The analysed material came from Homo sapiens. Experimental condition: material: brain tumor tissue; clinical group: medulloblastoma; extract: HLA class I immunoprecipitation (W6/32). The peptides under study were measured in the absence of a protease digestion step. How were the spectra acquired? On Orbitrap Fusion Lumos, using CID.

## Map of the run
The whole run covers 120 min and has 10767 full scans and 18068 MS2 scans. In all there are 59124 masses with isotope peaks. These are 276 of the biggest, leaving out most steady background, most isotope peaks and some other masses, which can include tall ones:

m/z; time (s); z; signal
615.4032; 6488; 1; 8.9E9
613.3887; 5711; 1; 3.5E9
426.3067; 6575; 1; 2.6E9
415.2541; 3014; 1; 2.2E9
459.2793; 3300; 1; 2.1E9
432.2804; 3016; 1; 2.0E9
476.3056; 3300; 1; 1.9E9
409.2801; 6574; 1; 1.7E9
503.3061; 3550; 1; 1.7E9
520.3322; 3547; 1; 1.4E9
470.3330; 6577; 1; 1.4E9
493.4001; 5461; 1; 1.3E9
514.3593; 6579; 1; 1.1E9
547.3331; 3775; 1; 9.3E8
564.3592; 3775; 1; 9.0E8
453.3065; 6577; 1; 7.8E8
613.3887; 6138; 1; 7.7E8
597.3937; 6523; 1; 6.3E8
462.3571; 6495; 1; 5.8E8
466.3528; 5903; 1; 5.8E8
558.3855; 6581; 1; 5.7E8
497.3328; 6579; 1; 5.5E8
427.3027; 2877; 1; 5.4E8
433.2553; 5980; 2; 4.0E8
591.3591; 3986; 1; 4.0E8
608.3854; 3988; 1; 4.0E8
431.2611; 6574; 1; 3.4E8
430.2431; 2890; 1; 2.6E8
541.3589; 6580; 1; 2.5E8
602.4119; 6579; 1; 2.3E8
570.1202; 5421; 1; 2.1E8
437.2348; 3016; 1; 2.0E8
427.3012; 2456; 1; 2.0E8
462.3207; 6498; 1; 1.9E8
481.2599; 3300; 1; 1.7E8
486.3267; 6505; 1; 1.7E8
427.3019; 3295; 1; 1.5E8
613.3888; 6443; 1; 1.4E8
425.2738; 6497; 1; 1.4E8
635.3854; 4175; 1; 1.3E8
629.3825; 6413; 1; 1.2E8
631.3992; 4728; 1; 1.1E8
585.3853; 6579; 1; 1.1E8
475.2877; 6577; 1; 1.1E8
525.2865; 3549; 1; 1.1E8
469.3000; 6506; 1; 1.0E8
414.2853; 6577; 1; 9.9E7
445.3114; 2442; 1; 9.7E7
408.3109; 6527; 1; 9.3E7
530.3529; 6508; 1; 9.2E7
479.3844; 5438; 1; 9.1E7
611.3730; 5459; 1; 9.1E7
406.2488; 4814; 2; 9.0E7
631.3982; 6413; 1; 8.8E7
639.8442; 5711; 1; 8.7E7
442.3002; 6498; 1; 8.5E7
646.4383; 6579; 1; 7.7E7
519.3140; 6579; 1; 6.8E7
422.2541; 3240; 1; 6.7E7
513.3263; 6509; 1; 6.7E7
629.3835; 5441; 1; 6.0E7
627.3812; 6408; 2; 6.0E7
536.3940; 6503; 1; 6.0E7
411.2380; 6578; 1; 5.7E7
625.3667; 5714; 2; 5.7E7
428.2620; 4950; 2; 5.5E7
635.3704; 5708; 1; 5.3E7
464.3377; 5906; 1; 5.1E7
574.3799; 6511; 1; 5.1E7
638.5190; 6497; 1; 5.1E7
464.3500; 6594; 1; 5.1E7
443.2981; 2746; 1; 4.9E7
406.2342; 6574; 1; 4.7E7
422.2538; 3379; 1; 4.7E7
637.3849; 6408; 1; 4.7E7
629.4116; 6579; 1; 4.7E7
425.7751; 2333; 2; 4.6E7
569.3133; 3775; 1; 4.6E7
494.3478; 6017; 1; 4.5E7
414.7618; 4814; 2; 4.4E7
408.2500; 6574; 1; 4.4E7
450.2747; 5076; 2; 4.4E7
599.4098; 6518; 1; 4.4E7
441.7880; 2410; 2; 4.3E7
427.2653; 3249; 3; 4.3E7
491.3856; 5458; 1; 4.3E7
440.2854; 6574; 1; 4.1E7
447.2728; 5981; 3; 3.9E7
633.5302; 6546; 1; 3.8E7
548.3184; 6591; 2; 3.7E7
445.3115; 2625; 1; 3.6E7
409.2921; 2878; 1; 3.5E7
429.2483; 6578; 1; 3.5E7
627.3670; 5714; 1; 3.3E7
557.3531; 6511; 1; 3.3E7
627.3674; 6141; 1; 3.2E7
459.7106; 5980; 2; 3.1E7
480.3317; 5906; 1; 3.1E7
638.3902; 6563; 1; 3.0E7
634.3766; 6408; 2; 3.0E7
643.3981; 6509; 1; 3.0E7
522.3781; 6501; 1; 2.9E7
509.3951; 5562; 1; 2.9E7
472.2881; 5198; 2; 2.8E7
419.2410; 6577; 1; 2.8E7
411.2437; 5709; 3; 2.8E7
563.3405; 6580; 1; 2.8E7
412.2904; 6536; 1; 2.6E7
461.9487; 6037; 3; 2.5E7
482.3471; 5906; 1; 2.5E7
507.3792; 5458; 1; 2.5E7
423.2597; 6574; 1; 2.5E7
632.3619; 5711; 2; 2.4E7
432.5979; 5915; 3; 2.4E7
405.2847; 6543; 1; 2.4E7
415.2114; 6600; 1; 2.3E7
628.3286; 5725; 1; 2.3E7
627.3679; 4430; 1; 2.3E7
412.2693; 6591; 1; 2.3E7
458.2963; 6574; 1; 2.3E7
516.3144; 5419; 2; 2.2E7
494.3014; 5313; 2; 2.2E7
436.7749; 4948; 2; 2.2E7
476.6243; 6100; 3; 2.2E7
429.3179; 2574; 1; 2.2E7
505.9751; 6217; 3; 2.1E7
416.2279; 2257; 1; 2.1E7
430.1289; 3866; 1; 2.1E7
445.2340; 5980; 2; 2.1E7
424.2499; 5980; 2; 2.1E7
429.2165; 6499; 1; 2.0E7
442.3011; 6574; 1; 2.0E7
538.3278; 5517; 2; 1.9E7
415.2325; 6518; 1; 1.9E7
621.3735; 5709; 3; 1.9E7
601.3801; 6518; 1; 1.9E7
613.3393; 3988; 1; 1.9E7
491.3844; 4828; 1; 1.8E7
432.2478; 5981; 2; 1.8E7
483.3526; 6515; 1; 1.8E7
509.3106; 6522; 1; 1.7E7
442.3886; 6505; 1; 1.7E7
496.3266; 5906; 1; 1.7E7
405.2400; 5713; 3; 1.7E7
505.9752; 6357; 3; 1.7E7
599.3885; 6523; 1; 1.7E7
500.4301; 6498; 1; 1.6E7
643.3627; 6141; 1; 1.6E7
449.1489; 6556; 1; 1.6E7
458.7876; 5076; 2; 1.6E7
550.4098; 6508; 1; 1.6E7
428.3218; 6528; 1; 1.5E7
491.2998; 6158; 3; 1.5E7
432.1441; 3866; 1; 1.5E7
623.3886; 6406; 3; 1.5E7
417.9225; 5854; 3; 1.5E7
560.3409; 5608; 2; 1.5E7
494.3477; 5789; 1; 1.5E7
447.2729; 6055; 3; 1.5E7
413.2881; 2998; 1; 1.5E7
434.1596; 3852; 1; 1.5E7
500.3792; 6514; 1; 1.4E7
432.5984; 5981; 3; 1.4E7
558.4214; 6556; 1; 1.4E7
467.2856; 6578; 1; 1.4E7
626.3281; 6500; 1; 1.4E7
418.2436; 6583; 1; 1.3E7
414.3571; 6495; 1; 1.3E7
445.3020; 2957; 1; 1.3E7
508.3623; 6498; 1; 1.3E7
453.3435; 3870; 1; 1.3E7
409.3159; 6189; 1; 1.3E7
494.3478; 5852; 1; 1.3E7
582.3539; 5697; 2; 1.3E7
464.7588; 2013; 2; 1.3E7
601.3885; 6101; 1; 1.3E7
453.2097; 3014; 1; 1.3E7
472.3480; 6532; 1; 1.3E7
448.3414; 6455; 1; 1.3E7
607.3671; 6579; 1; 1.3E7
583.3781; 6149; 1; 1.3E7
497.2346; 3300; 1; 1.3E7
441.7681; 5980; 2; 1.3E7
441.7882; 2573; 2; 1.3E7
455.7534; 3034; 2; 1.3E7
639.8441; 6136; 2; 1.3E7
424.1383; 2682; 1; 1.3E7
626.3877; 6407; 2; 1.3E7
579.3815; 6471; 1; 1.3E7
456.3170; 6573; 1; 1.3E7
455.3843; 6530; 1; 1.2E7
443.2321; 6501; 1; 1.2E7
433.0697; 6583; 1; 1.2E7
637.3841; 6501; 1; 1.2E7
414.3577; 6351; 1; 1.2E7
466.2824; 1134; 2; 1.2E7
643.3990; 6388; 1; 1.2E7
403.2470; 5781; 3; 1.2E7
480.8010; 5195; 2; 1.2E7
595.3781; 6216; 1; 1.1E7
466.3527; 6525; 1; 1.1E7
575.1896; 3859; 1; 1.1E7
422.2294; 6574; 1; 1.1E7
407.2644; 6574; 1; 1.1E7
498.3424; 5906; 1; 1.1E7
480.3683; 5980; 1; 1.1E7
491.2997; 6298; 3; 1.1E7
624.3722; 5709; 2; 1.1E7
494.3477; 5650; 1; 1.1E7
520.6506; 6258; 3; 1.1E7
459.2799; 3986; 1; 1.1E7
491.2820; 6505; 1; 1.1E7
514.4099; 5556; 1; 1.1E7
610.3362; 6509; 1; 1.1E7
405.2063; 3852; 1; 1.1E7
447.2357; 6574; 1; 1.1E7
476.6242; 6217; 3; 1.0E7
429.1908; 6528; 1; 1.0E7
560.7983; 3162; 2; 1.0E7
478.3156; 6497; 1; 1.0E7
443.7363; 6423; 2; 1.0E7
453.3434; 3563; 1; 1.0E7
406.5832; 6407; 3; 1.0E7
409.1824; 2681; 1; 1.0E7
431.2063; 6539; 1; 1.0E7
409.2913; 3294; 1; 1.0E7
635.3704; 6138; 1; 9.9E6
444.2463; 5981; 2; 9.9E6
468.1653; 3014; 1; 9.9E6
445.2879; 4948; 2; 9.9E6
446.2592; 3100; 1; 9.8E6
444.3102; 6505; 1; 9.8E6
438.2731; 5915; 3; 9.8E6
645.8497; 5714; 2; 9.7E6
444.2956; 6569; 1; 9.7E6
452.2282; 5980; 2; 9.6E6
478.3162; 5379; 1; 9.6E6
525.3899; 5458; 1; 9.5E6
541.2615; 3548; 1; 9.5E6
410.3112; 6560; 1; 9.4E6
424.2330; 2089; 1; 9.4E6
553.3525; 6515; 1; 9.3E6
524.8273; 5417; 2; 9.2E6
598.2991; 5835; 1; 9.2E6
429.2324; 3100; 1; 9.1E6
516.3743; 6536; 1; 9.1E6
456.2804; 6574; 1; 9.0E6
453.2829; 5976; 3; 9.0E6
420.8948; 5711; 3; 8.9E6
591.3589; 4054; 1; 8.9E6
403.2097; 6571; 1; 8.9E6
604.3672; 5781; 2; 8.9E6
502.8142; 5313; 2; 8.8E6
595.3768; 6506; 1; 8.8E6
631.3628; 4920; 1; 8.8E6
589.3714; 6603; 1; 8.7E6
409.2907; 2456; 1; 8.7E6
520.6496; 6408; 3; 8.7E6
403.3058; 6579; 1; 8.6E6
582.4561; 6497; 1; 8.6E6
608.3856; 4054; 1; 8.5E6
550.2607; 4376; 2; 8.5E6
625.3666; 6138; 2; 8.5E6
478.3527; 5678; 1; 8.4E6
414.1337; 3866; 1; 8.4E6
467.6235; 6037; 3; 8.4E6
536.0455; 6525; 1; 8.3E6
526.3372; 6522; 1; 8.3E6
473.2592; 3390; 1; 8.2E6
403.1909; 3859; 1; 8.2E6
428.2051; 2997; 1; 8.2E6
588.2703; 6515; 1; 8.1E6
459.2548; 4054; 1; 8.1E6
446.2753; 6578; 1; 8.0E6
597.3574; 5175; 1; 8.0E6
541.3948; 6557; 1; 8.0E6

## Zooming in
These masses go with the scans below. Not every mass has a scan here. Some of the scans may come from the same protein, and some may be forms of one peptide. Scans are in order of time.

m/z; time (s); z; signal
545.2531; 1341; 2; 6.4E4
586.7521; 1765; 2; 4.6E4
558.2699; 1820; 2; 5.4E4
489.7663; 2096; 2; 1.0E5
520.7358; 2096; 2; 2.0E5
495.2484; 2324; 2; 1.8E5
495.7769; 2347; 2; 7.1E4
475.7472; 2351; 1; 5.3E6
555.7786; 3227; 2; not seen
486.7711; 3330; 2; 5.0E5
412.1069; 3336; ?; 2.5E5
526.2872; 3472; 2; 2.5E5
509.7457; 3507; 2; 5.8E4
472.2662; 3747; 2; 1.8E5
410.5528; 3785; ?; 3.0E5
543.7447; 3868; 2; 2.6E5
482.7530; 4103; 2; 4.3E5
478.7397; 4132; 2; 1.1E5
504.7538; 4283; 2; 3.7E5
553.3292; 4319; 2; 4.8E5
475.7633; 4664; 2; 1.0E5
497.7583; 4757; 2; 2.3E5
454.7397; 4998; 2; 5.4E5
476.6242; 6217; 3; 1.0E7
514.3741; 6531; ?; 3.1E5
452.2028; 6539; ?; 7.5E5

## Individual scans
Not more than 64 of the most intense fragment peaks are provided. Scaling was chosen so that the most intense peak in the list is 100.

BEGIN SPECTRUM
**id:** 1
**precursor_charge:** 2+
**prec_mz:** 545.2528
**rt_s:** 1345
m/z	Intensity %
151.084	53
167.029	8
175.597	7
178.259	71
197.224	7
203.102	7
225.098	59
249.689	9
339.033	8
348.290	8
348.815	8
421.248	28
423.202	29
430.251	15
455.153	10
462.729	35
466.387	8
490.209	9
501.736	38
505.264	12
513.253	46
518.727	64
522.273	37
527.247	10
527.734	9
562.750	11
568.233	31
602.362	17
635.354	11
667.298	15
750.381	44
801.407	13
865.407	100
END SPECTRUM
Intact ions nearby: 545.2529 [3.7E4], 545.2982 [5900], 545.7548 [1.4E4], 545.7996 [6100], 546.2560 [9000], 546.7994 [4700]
Interpreted peaks: 423.202: y3 +TRM[Oxidation] | 522.273: y4 +V | 635.354: y5 +I | 750.381: y6 +D | 865.407: y7 +D | 501.736: y8++ +H | 225.098: b2 +SH | 455.153: b4 +DD | 568.233: b5 +I | 667.298: b6 +V | 462.729: b8++ +TR | 801.407: y7-CH4SO | 513.253: precursor-CH4SO++
Proposed sequence: SHDDIVTRM[Oxidation]
Confidence: high, 99%
Could also be: none
Protein: Histone acetyltransferase KAT5 (KAT5, Q92993)

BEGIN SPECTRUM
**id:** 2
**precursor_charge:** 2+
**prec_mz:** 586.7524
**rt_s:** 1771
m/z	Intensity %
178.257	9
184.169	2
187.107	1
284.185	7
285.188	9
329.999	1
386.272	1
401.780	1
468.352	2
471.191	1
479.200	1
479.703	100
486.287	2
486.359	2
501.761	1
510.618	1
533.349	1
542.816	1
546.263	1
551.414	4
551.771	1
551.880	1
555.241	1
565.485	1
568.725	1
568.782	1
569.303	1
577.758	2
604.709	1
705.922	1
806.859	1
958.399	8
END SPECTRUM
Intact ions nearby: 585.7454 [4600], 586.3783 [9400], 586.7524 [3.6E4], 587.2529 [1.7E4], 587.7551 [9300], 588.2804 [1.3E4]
Interpreted peaks: 958.399: y8 | 479.703: y8++ | 555.241: b5 | 471.191: y8-NH3++ | 187.107: a2
Proposed sequence: DVPENNQHGY
Confidence: low, 60%
Could also be: none
Protein: Dipeptidyl peptidase 9 (DPP9, Q86TI2), if the peptide is right

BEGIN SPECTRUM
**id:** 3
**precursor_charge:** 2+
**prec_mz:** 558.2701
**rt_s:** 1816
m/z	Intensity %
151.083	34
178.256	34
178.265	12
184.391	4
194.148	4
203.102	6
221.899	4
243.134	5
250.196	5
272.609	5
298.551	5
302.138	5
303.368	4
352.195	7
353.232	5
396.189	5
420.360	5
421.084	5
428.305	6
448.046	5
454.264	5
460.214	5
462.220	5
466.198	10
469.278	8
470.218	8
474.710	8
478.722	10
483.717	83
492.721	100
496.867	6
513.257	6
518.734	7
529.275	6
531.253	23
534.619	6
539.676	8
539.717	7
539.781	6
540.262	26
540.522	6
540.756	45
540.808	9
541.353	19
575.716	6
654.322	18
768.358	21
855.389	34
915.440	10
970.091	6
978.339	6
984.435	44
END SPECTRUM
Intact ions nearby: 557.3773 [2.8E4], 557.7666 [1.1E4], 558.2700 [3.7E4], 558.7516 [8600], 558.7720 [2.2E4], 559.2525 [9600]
Interpreted peaks: 462.220: y4 | 352.195: b3 +THI | 654.322: b6 +SSQ | 768.358: b7 +N | 855.389: b8 +S | 984.435: b9 +E | 492.721: b9++ | 243.134: y2-H2O | 483.717: b9-H2O++
Proposed sequence: THISSQNSEL
Confidence: fairly high, 85%
Could also be: none
Protein: Telomere-associated protein RIF1 (RIF1, Q5UIP0)

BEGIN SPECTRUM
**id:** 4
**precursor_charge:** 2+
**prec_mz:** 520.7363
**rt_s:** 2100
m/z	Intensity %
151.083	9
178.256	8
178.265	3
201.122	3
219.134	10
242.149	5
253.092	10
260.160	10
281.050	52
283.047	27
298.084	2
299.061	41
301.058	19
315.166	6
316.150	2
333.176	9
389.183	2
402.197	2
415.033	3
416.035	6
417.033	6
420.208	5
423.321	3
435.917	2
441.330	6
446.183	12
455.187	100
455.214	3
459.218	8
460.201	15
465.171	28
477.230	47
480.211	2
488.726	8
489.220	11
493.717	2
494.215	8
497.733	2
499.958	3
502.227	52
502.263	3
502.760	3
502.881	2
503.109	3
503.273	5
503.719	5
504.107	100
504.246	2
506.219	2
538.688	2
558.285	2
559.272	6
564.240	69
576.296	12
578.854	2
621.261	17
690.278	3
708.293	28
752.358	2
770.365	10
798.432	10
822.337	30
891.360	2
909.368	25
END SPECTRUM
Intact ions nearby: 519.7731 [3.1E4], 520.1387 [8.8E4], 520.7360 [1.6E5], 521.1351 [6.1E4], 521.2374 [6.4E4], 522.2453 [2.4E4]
Interpreted peaks: 219.134: y2 +SL | 333.176: y3 +N | 420.208: y4 +S | 477.230: y5 +G | 576.296: y6 +V | 253.092: b2 +HD | 465.171: b4 +PD | 564.240: b5 +V | 621.261: b6 +G | 708.293: b7 +S | 822.337: b8 +N | 909.368: b9 +S | 455.187: b9++ | 201.122: y2-H2O | 315.166: y3-H2O | 316.150: y3-NH3 | 402.197: y4-H2O | 459.218: y5-H2O | 460.201: y5-NH3 | 558.285: y6-H2O | 559.272: y6-NH3 | 770.365: y8-H2O | 690.278: b7-H2O | 891.360: b9-H2O | 446.183: b9-H2O++
Proposed sequence: HDPDVGSNSL
Confidence: high, 99%
Could also be: none
Protein: Protocadherin gamma-C3 (PCDHGC3, Q9UN70)

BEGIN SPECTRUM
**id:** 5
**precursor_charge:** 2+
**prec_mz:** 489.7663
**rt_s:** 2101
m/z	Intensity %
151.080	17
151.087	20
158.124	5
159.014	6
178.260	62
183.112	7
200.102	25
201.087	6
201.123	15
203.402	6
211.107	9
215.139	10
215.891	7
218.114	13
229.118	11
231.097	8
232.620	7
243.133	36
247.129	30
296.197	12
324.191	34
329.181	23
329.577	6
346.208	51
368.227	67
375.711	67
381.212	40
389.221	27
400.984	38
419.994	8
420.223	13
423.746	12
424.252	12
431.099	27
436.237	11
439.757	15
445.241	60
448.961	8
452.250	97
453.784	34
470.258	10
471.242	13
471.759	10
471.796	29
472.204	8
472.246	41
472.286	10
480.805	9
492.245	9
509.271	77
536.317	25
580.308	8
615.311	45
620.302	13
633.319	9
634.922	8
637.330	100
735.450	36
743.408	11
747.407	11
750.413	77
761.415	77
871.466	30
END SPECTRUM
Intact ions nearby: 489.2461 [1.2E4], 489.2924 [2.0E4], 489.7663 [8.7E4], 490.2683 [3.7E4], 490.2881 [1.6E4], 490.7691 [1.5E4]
Interpreted peaks: 218.114: y2 +QA | 346.208: y3 +K | 509.271: y4 +Y | 580.308: y5 +A | 637.330: y6 +G | 750.413: y7 +I | 375.711: y7++ | 229.118: b2 +EV | 470.258: b5 +IGA | 633.319: b6 +Y | 761.415: b7 +K | 381.212: b7++ | 445.241: b8++ +Q | 200.102: y2-H2O | 201.087: y2-NH3 | 329.181: y3-NH3 | 492.245: y4-NH3 | 620.302: y6-NH3 | 211.107: b2-H2O | 324.191: b3-H2O | 452.250: b5-H2O | 615.311: b6-H2O | 743.408: b7-H2O | 871.466: b8-H2O | 436.237: b8-H2O++ | 201.123: a2 | 420.223: YKQ internal
Proposed sequence: EVIGAYKQA
Confidence: high, 99%
Could also be: none
Protein: Protein phosphatase 1 regulatory subunit 37 (PPP1R37, O75864)

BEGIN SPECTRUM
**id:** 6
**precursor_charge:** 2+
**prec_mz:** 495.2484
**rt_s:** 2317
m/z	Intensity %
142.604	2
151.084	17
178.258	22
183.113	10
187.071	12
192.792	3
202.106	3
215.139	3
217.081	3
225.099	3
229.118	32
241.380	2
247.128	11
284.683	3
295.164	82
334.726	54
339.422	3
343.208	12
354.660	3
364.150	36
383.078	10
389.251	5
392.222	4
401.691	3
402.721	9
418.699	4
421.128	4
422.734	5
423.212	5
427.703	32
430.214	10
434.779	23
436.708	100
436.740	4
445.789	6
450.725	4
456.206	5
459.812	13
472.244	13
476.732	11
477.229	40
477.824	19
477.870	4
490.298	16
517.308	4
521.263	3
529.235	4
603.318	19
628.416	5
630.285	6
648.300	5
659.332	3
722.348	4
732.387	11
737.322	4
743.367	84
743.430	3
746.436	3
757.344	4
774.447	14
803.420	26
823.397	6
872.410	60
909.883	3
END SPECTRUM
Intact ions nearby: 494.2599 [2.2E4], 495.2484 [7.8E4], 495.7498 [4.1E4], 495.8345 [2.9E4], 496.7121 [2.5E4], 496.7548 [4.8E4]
Interpreted peaks: 247.128: y2 +EV | 732.387: y6 | 803.420: y7 +A | 187.071: b2 +GE | 529.235: b5 +ADR | 630.285: b6 +T | 743.367: b7 +L | 872.410: b8 +E | 436.708: b8++ | 229.118: y2-H2O | 427.703: b8-H2O++ | 215.139: TL internal
Proposed sequence: GEADRTLEV
Confidence: high, 99%
Could also be: none
Protein: Transcription factor NF-E2 45 kDa subunit (NFE2, Q16621)

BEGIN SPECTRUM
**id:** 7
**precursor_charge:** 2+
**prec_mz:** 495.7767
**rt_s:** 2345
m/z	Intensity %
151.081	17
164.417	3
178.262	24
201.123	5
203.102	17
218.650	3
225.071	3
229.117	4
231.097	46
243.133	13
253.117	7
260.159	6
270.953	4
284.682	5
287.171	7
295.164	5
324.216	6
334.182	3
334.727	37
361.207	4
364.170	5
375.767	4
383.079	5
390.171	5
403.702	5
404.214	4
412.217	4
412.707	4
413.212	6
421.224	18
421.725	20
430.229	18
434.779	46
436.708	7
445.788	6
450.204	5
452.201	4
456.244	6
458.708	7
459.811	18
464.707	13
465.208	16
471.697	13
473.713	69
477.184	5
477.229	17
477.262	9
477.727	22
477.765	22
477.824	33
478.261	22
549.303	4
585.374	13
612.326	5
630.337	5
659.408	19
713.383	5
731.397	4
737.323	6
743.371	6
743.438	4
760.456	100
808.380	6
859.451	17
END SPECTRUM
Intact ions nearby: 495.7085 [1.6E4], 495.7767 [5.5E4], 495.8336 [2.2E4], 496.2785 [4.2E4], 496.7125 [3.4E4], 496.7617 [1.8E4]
Interpreted peaks: 260.159: y2 +QI | 361.207: y3 +T | 659.408: y6 +GKL | 760.456: y7 +T | 231.097: b2 +TE | 731.397: b7 | 859.451: b8 +Q | 430.229: b8++ | 243.133: y2-NH3 | 713.383: b7-H2O | 421.224: b8-H2O++ | 203.102: a2 | 287.171: TGK internal
Proposed sequence: TETGKLTQI
Confidence: high, 99%
Could also be: none
Protein: Neurobeachin (NBEA, Q8NFP9)

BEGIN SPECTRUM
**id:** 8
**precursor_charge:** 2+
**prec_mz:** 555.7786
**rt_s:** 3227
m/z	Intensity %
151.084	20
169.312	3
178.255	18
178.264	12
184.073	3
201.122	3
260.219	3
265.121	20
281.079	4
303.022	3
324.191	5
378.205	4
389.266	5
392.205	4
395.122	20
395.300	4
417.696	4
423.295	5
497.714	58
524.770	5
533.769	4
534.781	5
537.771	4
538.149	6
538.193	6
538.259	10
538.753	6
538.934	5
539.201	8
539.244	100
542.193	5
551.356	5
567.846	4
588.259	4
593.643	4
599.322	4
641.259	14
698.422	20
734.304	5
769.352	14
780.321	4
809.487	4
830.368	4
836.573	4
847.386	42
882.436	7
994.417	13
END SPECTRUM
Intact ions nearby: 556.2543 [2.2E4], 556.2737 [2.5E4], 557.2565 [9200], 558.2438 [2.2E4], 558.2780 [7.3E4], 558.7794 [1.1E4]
Interpreted peaks: 281.079: y2 +DM[Oxidation] | 395.122: y3 +N | 542.193: y4 +F | 641.259: y5 +V | 769.352: y6 +K | 882.436: y7 +I | 324.191: b3-H2O | 551.356: b5-H2O | 698.422: b6-H2O | 201.122: a2
Proposed sequence: EVIKVFNDM[Oxidation]
Confidence: high, 99%
Could also be: none
Protein: Cofilin-2 (CFL2, Q9Y281)

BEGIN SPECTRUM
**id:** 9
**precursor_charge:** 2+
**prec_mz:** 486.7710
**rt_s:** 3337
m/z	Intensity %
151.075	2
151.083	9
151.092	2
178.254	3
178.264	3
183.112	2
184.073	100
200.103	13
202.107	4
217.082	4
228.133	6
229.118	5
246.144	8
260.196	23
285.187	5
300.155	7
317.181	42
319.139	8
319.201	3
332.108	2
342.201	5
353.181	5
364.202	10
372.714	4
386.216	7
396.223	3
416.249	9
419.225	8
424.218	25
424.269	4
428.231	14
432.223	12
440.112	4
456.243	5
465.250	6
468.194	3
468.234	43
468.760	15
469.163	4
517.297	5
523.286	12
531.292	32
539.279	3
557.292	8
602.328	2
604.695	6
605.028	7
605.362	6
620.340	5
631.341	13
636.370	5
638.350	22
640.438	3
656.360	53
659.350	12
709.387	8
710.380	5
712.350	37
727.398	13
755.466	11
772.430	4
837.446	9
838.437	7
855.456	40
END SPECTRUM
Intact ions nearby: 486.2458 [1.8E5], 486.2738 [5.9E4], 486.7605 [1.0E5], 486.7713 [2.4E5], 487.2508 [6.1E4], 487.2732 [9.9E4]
Interpreted peaks: 246.144: y2 +QV | 317.181: y3 +A | 416.249: y4 +V | 517.297: y5 +T | 631.341: y6 +N | 229.118: b2 +EV | 342.201: b3 +I | 456.243: b4 +N | 557.292: b5 +T | 656.360: b6 +V | 727.398: b7 +A | 855.456: b8 +Q | 228.133: y2-H2O | 300.155: y3-NH3 | 539.279: b5-H2O | 638.350: b6-H2O | 709.387: b7-H2O | 837.446: b8-H2O | 838.437: b8-NH3
Proposed sequence: EVINTVAQV
Confidence: high, 99%
Could also be: none
Protein: Sphingolipid delta(4)-desaturase DES1 (DEGS1, O15121)

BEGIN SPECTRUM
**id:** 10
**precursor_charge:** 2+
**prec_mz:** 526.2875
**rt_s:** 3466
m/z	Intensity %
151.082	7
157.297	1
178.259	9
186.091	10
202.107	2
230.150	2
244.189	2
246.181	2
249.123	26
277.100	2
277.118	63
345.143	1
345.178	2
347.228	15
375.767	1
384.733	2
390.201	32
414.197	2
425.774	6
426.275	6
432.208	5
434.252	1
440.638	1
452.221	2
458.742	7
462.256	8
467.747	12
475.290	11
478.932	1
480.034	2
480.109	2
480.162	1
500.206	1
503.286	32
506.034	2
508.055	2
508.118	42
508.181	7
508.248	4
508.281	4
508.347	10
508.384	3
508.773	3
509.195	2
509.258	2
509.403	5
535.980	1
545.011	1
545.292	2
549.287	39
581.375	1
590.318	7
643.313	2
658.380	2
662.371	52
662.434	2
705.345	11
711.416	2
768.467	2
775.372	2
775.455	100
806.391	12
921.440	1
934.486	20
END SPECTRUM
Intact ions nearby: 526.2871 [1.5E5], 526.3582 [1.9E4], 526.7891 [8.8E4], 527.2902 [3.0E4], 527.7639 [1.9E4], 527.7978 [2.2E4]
Interpreted peaks: 246.181: y2 +KV | 347.228: y3 +T | 462.256: y4 +D | 549.287: y5 +S | 662.371: y6 +I | 775.455: y7 +I | 277.118: b2 +FE | 390.201: b3 +I | 503.286: b4 +I | 590.318: b5 +S | 705.345: b6 +D | 806.391: b7 +T | 934.486: b8 +K | 467.747: b8++ | 458.742: b8-H2O++ | 249.123: a2 | 475.290: a4 | 230.150: TK internal | 345.178: DTK internal | 432.208: SDTK internal
Proposed sequence: FEIISDTKV
Confidence: high, 99%
Could also be: none
Protein: ATP-binding cassette sub-family C member 3 (ABCC3, O15438)

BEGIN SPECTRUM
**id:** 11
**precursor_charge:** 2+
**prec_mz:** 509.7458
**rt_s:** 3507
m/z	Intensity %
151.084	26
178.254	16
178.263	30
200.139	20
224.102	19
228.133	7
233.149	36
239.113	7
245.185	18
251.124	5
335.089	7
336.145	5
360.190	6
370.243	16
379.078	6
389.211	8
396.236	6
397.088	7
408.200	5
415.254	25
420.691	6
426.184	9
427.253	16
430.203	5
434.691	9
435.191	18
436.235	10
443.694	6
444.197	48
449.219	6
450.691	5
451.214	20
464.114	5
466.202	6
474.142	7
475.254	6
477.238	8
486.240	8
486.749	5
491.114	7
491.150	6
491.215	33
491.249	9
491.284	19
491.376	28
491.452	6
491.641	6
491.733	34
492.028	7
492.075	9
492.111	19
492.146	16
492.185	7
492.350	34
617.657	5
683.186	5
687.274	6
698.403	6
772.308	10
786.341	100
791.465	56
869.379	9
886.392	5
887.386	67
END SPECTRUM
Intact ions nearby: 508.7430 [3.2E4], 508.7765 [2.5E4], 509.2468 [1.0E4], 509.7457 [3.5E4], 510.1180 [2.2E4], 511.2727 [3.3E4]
Interpreted peaks: none made
Proposed sequence: none found

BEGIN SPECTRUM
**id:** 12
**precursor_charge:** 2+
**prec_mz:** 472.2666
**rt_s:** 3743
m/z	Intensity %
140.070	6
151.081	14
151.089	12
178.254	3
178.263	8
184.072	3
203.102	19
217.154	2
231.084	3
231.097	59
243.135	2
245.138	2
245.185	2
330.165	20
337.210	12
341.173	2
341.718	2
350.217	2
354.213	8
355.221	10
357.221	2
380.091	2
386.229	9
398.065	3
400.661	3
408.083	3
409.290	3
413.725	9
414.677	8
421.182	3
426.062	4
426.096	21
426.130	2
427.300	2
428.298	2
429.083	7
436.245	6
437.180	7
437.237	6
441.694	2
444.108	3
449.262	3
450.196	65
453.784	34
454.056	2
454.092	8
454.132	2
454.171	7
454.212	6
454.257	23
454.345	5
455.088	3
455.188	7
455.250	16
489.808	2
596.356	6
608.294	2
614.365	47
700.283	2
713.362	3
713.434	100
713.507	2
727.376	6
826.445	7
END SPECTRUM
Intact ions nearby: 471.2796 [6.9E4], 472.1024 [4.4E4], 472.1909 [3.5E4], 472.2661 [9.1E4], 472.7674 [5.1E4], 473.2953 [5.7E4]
Interpreted peaks: 217.154: y2 +VV | 354.213: y3 +H | 614.365: y5 +FL | 713.434: y6 +V | 357.221: y6++ | 231.097: b2 +TE | 330.165: b3 +V | 727.376: b6 +FLH | 826.445: b7 +V | 413.725: b7++ | 203.102: a2 | 350.217: LHV internal
Proposed sequence: TEVFLHVV
Confidence: high, 99%
Could also be: none
Protein: B-cell scaffold protein with ankyrin repeats (BANK1, Q8NDB2)

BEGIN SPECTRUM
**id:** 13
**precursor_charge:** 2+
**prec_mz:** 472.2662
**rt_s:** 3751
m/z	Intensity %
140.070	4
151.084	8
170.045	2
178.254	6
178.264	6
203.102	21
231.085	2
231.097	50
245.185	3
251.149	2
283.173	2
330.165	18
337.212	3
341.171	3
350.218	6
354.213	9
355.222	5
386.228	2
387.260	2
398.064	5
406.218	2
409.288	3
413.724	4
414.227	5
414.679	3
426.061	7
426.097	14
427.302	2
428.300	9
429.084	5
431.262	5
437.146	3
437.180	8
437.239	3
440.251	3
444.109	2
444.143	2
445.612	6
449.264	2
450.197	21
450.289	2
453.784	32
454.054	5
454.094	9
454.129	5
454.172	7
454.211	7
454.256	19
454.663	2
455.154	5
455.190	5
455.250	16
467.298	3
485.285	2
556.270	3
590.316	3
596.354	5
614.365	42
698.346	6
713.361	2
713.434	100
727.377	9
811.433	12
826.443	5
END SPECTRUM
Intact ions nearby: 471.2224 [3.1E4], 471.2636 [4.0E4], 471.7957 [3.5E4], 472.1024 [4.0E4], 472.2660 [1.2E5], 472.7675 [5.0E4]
Same precursor as scan 12 and at about the same time. Shared peaks include that scan's b2, b3, b6, b7, b7++, y3, y5 and y6.
Interpreted peaks: 354.213: y3 +HVV | 467.298: y4 +L | 614.365: y5 +F | 713.434: y6 +V | 231.097: b2 +TE | 330.165: b3 +V | 590.316: b5 +FL | 727.377: b6 +H | 826.443: b7 +V | 413.724: b7++ | 203.102: a2 | 251.149: LH internal | 350.218: LHV internal
Proposed sequence: TEVFLHVV
Confidence: high, 99%
Could also be: none
Protein: B-cell scaffold protein with ankyrin repeats (BANK1, Q8NDB2)

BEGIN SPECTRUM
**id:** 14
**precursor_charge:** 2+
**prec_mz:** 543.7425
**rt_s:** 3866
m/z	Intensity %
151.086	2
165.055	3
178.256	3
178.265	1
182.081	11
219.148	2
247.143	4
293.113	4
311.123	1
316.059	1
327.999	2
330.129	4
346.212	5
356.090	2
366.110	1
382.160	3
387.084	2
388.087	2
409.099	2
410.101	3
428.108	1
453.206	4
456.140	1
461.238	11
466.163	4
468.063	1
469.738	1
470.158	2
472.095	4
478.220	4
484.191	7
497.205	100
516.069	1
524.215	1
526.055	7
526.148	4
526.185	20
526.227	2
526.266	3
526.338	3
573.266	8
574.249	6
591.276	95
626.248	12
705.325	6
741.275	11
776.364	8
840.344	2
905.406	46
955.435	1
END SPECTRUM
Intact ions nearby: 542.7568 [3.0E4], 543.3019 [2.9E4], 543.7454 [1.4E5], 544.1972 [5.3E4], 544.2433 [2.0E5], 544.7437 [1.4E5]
Interpreted peaks: 182.081: y1 +Y | 311.123: y2 +E | 382.160: y3 +A | 626.248: y5 +PM[Oxidation] | 741.275: y6 +D | 840.344: y7 +V | 247.143: b2 +FV | 346.212: b3 +V | 461.238: b4 +D | 705.325: b6 +PM[Oxidation] | 776.364: b7 +A | 905.406: b8 +E | 293.113: y2-H2O | 219.148: a2
Proposed sequence: FVVDPM[Oxidation]AEY
Confidence: high, 99%
Could also be: none
Protein: Receptor-type tyrosine-protein phosphatase S (PTPRS, Q13332) (or a close relative)

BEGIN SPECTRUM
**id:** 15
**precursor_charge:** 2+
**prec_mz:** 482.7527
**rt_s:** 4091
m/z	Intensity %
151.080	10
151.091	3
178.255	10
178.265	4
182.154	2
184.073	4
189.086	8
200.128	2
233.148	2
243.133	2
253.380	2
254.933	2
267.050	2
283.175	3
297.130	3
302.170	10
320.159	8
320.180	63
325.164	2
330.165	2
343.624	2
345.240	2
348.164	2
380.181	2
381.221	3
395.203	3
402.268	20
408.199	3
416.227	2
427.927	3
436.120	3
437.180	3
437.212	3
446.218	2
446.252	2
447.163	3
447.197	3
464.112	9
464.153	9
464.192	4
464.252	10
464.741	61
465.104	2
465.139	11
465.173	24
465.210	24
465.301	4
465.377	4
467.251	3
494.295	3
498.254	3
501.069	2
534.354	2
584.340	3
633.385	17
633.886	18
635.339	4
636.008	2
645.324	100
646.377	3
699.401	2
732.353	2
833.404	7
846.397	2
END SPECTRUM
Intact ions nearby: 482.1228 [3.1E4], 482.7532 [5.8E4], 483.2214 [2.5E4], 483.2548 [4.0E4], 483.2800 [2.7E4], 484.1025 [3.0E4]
Interpreted peaks: 233.148: y2 +TL | 320.180: y3 +S | 467.251: y4 +F | 635.339: y6 +PA | 243.133: b2 +IE | 330.165: b3 +S | 498.254: b5 +PA | 645.324: b6 +F | 732.353: b7 +S | 833.404: b8 +T | 302.170: a3
Proposed sequence: IESPAFSTL
Confidence: high, 99%
Could also be: none
Protein: B-cell scaffold protein with ankyrin repeats (BANK1, Q8NDB2)

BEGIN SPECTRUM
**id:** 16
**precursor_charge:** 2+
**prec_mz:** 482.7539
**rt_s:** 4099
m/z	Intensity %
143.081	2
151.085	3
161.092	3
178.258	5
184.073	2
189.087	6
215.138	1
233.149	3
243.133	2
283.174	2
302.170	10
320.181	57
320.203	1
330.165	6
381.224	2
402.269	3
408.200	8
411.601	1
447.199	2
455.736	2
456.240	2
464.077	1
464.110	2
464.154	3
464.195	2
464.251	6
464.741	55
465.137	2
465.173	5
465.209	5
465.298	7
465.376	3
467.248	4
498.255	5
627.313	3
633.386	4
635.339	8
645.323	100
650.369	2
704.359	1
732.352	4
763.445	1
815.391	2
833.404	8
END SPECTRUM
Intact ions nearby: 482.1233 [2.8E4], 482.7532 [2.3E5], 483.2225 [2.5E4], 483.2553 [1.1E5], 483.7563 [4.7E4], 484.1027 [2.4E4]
Same precursor as scan 15 and at about the same time. The peaks in common include that scan's b5, b6, b7, b8, y2, y3, y4 and y6.
Interpreted peaks: 233.149: y2 +TL | 320.181: y3 +S | 467.248: y4 +F | 635.339: y6 +PA | 243.133: b2 +IE | 330.165: b3 +S | 498.255: b5 +PA | 645.323: b6 +F | 732.352: b7 +S | 833.404: b8 +T | 704.359: y7-H2O | 627.313: b6-H2O | 815.391: b8-H2O | 215.138: a2 | 302.170: a3 | 161.092: ST-CO internal | 189.087: ST internal
Proposed sequence: IESPAFSTL
Confidence: high, 99%
Could also be: none
Protein: B-cell scaffold protein with ankyrin repeats (BANK1, Q8NDB2)

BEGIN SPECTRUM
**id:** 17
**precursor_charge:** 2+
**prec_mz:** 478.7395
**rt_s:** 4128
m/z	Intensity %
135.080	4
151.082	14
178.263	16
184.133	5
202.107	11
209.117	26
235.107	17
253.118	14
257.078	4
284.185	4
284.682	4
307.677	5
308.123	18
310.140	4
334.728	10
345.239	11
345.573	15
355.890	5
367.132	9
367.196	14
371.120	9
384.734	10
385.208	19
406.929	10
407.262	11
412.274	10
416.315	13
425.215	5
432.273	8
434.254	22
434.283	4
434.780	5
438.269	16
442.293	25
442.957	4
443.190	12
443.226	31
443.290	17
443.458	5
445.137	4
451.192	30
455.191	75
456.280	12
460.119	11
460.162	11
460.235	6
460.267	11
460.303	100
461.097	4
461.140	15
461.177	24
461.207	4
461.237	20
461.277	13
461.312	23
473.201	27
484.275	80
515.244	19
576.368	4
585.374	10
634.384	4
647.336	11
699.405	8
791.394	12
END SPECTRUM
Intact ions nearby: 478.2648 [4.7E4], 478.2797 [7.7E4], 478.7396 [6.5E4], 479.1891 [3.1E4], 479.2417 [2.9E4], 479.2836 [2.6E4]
Interpreted peaks: 253.118: y2 +SF | 310.140: y3 +G | 473.201: y4 +Y | 385.208: b4 | 484.275: b5 +V | 647.336: b6 +Y | 791.394: b8 +GS | 235.107: y2-H2O | 455.191: y4-H2O | 367.196: b4-H2O | 456.280: a5 | 308.123: YGS internal
Proposed sequence: EVVGVYGSF
Confidence: high, 99%
Could also be: none
Protein: Diacylglycerol kinase epsilon (DGKE, P52429)

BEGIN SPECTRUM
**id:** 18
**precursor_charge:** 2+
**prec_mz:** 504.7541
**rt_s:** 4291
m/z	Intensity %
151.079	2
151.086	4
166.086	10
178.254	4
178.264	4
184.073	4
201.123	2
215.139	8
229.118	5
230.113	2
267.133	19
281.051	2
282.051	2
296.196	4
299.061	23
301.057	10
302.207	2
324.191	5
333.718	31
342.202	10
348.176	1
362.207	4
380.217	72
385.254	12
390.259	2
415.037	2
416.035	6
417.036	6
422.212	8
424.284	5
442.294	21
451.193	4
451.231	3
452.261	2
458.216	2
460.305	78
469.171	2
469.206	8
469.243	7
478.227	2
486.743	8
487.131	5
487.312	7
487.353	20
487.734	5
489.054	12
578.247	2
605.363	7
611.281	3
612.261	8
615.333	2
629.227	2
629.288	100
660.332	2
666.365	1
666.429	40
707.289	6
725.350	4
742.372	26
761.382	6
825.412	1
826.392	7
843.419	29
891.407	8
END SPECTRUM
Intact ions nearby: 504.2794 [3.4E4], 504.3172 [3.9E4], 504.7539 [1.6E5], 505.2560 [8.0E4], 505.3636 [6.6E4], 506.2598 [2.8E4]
Interpreted peaks: 166.086: y1 +F | 267.133: y2 +T | 380.217: y3 +L | 230.113: b2 +TQ | 629.288: b6 | 742.372: b7 +L | 843.419: b8 +T | 362.207: y3-H2O | 761.382: y7-H2O | 611.281: b6-H2O | 612.261: b6-NH3 | 725.350: b7-NH3 | 825.412: b8-H2O | 826.392: b8-NH3 | 215.139: LT internal
Proposed sequence: TQDNGILTF
Confidence: high, 99%
Could also be: none
Protein: BOS complex subunit NOMO1 (NOMO1, Q15155) (or a close relative)

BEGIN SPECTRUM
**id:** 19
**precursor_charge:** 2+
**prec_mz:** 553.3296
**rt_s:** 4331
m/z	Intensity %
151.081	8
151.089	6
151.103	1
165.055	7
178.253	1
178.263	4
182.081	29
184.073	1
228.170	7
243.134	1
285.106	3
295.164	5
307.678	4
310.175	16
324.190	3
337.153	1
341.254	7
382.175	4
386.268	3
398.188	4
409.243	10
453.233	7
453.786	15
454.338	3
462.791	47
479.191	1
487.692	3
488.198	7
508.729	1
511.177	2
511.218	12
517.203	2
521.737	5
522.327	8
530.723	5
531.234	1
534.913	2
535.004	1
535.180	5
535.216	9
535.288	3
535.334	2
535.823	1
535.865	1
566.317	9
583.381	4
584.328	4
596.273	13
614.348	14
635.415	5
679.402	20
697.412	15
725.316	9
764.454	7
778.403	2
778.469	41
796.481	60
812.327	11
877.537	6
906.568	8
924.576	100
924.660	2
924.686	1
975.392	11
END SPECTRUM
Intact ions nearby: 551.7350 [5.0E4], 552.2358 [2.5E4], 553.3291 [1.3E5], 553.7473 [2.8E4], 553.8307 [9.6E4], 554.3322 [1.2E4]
Interpreted peaks: 182.081: y1 +Y | 310.175: y2 +K | 409.243: y3 +V | 522.327: y4 +I | 635.415: y5 +L | 764.454: y6 +E | 877.537: y7 +I | 584.328: b5 | 697.412: b6 +I | 796.481: b7 +V | 924.576: b8 +K | 462.791: b8++ | 324.190: b3-H2O | 453.233: b4-H2O | 566.317: b5-H2O | 679.402: b6-H2O | 778.469: b7-H2O | 906.568: b8-H2O | 453.786: b8-H2O++ | 228.170: VK internal | 243.134: IE internal | 341.254: IVK internal | 454.338: LIVK internal
Proposed sequence: EVIELIVKY
Confidence: high, 99%
Could also be: none
Protein: Chimeric ERCC6-PGBD3 protein (ERCC6, P0DP91) (or a close relative)
Likely also present: FAYEGPM[Oxidation]YL, charge 2, m/z 553.75; its peaks: 295.164: y2 | 382.175: b3 | 511.218: b4 | 596.273: y5 | 725.316: y6 | 812.327: b7 | 975.392: b8

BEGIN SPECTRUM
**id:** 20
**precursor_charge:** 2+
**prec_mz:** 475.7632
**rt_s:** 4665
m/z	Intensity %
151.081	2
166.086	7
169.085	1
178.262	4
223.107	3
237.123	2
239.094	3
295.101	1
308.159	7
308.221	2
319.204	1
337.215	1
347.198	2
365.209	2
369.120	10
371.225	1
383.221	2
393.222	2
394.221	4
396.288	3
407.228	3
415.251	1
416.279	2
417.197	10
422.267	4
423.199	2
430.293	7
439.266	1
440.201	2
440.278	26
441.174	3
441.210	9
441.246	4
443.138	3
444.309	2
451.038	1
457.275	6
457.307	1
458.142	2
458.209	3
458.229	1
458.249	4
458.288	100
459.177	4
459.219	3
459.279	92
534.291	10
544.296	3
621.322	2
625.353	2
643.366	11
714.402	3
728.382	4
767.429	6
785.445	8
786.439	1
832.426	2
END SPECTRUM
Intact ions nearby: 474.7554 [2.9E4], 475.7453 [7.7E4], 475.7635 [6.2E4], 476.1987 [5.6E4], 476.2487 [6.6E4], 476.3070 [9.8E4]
Interpreted peaks: 166.086: y1 +F | 237.123: y2 +A | 308.159: y3 +A | 407.228: y4 +V | 544.296: b5 | 643.366: b6 +V | 714.402: b7 +A | 785.445: b8 +A | 625.353: b6-H2O | 767.429: b8-H2O
Proposed sequence: ETVLTVAAF
Confidence: fairly high, 90%
Could also be: none
Protein: Endothelial cell-specific chemotaxis regulator (ECSCR, Q19T08)
Likely also present: DTISPTLGF, charge 2, m/z 475.75; its peaks: 223.107: y2 | 417.197: b4 | 534.291: y5 | 621.322: y6 | 728.382: b7

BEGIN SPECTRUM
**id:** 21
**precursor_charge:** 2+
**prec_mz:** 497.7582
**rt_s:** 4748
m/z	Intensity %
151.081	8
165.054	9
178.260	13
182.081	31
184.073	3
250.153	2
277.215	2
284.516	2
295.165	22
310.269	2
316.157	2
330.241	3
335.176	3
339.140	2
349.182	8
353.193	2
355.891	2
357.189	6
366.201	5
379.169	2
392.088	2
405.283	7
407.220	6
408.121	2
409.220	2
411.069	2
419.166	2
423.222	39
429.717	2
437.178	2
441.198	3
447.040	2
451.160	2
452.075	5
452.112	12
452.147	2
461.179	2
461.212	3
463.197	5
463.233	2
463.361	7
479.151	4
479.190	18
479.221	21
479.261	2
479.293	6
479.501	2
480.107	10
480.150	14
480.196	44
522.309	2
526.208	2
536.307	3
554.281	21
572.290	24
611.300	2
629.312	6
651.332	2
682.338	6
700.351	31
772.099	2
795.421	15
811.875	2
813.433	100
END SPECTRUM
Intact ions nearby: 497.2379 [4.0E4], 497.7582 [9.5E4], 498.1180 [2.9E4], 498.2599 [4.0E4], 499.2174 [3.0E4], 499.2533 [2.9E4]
Interpreted peaks: 182.081: y1 +Y | 295.165: y2 +L | 366.201: y3 +A | 423.222: y4 +G | 536.307: y5 +L | 651.332: y6 +D | 572.290: b5 | 629.312: b6 +G | 700.351: b7 +A | 813.433: b8 +L | 441.198: b4-H2O | 554.281: b5-H2O | 611.300: b6-H2O | 682.338: b7-H2O | 795.421: b8-H2O
Proposed sequence: ETIDLGALY
Confidence: high, 99%
Could also be: none
Protein: Pleckstrin (PLEK, P08567)

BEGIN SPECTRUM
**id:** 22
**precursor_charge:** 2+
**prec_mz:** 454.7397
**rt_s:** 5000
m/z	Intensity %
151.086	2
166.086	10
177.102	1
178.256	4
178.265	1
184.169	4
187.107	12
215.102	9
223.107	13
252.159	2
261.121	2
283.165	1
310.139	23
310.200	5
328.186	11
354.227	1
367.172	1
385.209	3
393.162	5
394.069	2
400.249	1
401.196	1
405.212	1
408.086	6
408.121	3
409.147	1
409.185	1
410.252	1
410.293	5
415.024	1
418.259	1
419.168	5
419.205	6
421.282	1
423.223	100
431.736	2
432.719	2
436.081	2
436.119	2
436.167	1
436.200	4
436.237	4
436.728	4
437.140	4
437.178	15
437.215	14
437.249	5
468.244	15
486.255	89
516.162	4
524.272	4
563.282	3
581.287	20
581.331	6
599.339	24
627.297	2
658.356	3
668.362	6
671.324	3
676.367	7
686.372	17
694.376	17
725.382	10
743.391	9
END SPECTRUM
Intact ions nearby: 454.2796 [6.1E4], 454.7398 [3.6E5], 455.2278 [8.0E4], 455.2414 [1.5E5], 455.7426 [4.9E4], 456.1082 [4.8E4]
Interpreted peaks: 166.086: y1 +F | 223.107: y2 +G | 310.139: y3 +S | 423.223: y4 +L | 524.272: y5 +T | 581.287: y6 +G | 694.376: y7 +I | 215.102: b2 +DV | 328.186: b3 +I | 385.209: b4 +G | 486.255: b5 +T | 599.339: b6 +L | 686.372: b7 +S | 743.391: b8 +G | 405.212: y4-H2O | 563.282: y6-H2O | 676.367: y7-H2O | 468.244: b5-H2O | 581.331: b6-H2O | 668.362: b7-H2O | 725.382: b8-H2O | 187.107: a2
Proposed sequence: DVIGTLSGF
Confidence: high, 99%
Could also be: none
Protein: Magnesium transporter NIPA2 (NIPA2, Q8N8Q9)

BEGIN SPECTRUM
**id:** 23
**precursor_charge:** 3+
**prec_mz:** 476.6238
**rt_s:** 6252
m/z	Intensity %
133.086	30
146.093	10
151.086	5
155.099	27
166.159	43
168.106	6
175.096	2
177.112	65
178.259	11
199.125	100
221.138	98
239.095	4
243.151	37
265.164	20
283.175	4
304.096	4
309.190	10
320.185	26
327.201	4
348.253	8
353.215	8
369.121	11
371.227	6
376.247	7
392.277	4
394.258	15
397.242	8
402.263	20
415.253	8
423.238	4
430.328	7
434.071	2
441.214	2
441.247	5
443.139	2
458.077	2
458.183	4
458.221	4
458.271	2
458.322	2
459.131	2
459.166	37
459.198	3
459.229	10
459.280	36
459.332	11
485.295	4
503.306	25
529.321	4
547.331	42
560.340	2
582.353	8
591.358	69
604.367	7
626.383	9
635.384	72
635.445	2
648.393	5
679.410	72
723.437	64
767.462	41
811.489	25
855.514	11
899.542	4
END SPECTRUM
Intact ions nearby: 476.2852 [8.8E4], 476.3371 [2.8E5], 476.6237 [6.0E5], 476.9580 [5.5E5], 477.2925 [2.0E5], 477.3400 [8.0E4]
Interpreted peaks: none made
Proposed sequence: no peptide assigned

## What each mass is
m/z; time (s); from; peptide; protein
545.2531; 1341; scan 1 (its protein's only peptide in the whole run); SHDDIVTRM[Oxidation]; KAT5 (rests on one peptide)
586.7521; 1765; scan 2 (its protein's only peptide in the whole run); DVPENNQHGY (uncertain); DPP9, if the peptide is right (rests on one peptide)
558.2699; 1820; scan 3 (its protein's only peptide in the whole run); THISSQNSEL; RIF1 (rests on one peptide)
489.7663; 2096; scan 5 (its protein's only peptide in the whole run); EVIGAYKQA; PPP1R37 (rests on one peptide)
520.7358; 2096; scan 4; HDPDVGSNSL; PCDHGC3
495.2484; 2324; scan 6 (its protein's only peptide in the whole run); GEADRTLEV; NFE2 (rests on one peptide)
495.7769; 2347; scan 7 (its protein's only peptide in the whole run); TETGKLTQI; NBEA (rests on one peptide)
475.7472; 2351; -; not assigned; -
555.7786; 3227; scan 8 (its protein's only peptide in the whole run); EVIKVFNDM[Oxidation]; CFL2 (rests on one peptide)
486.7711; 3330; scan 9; EVINTVAQV; DEGS1
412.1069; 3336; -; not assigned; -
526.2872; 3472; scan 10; FEIISDTKV; ABCC3
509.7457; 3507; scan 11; not assigned; -
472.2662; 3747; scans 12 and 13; TEVFLHVV; BANK1
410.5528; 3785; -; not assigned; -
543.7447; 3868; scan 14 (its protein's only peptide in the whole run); FVVDPM[Oxidation]AEY; PTPRS (or a close relative) (rests on one peptide)
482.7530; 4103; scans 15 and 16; IESPAFSTL; BANK1
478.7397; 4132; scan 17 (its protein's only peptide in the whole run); EVVGVYGSF; DGKE (rests on one peptide)
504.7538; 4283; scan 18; TQDNGILTF; NOMO1 (or a close relative)
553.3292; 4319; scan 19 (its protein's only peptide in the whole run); EVIELIVKY; ERCC6 (or a close relative) (rests on one peptide)
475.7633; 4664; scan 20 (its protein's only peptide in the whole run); ETVLTVAAF; ECSCR (rests on one peptide)
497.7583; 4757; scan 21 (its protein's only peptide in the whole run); ETIDLGALY; PLEK (rests on one peptide)
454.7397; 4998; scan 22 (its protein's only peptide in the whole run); DVIGTLSGF; NIPA2 (rests on one peptide)
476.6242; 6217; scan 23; likely a PEG-type polymer or detergent, in a series 44.026 Da apart in neutral mass; -
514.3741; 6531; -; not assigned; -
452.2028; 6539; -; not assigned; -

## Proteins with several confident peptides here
- Scans 12, 13, 15 and 16: 2 peptides of B-cell scaffold protein with ankyrin repeats (BANK1, Q8NDB2). These scans cover residues 45-52 and 661-669 of its 785 residues.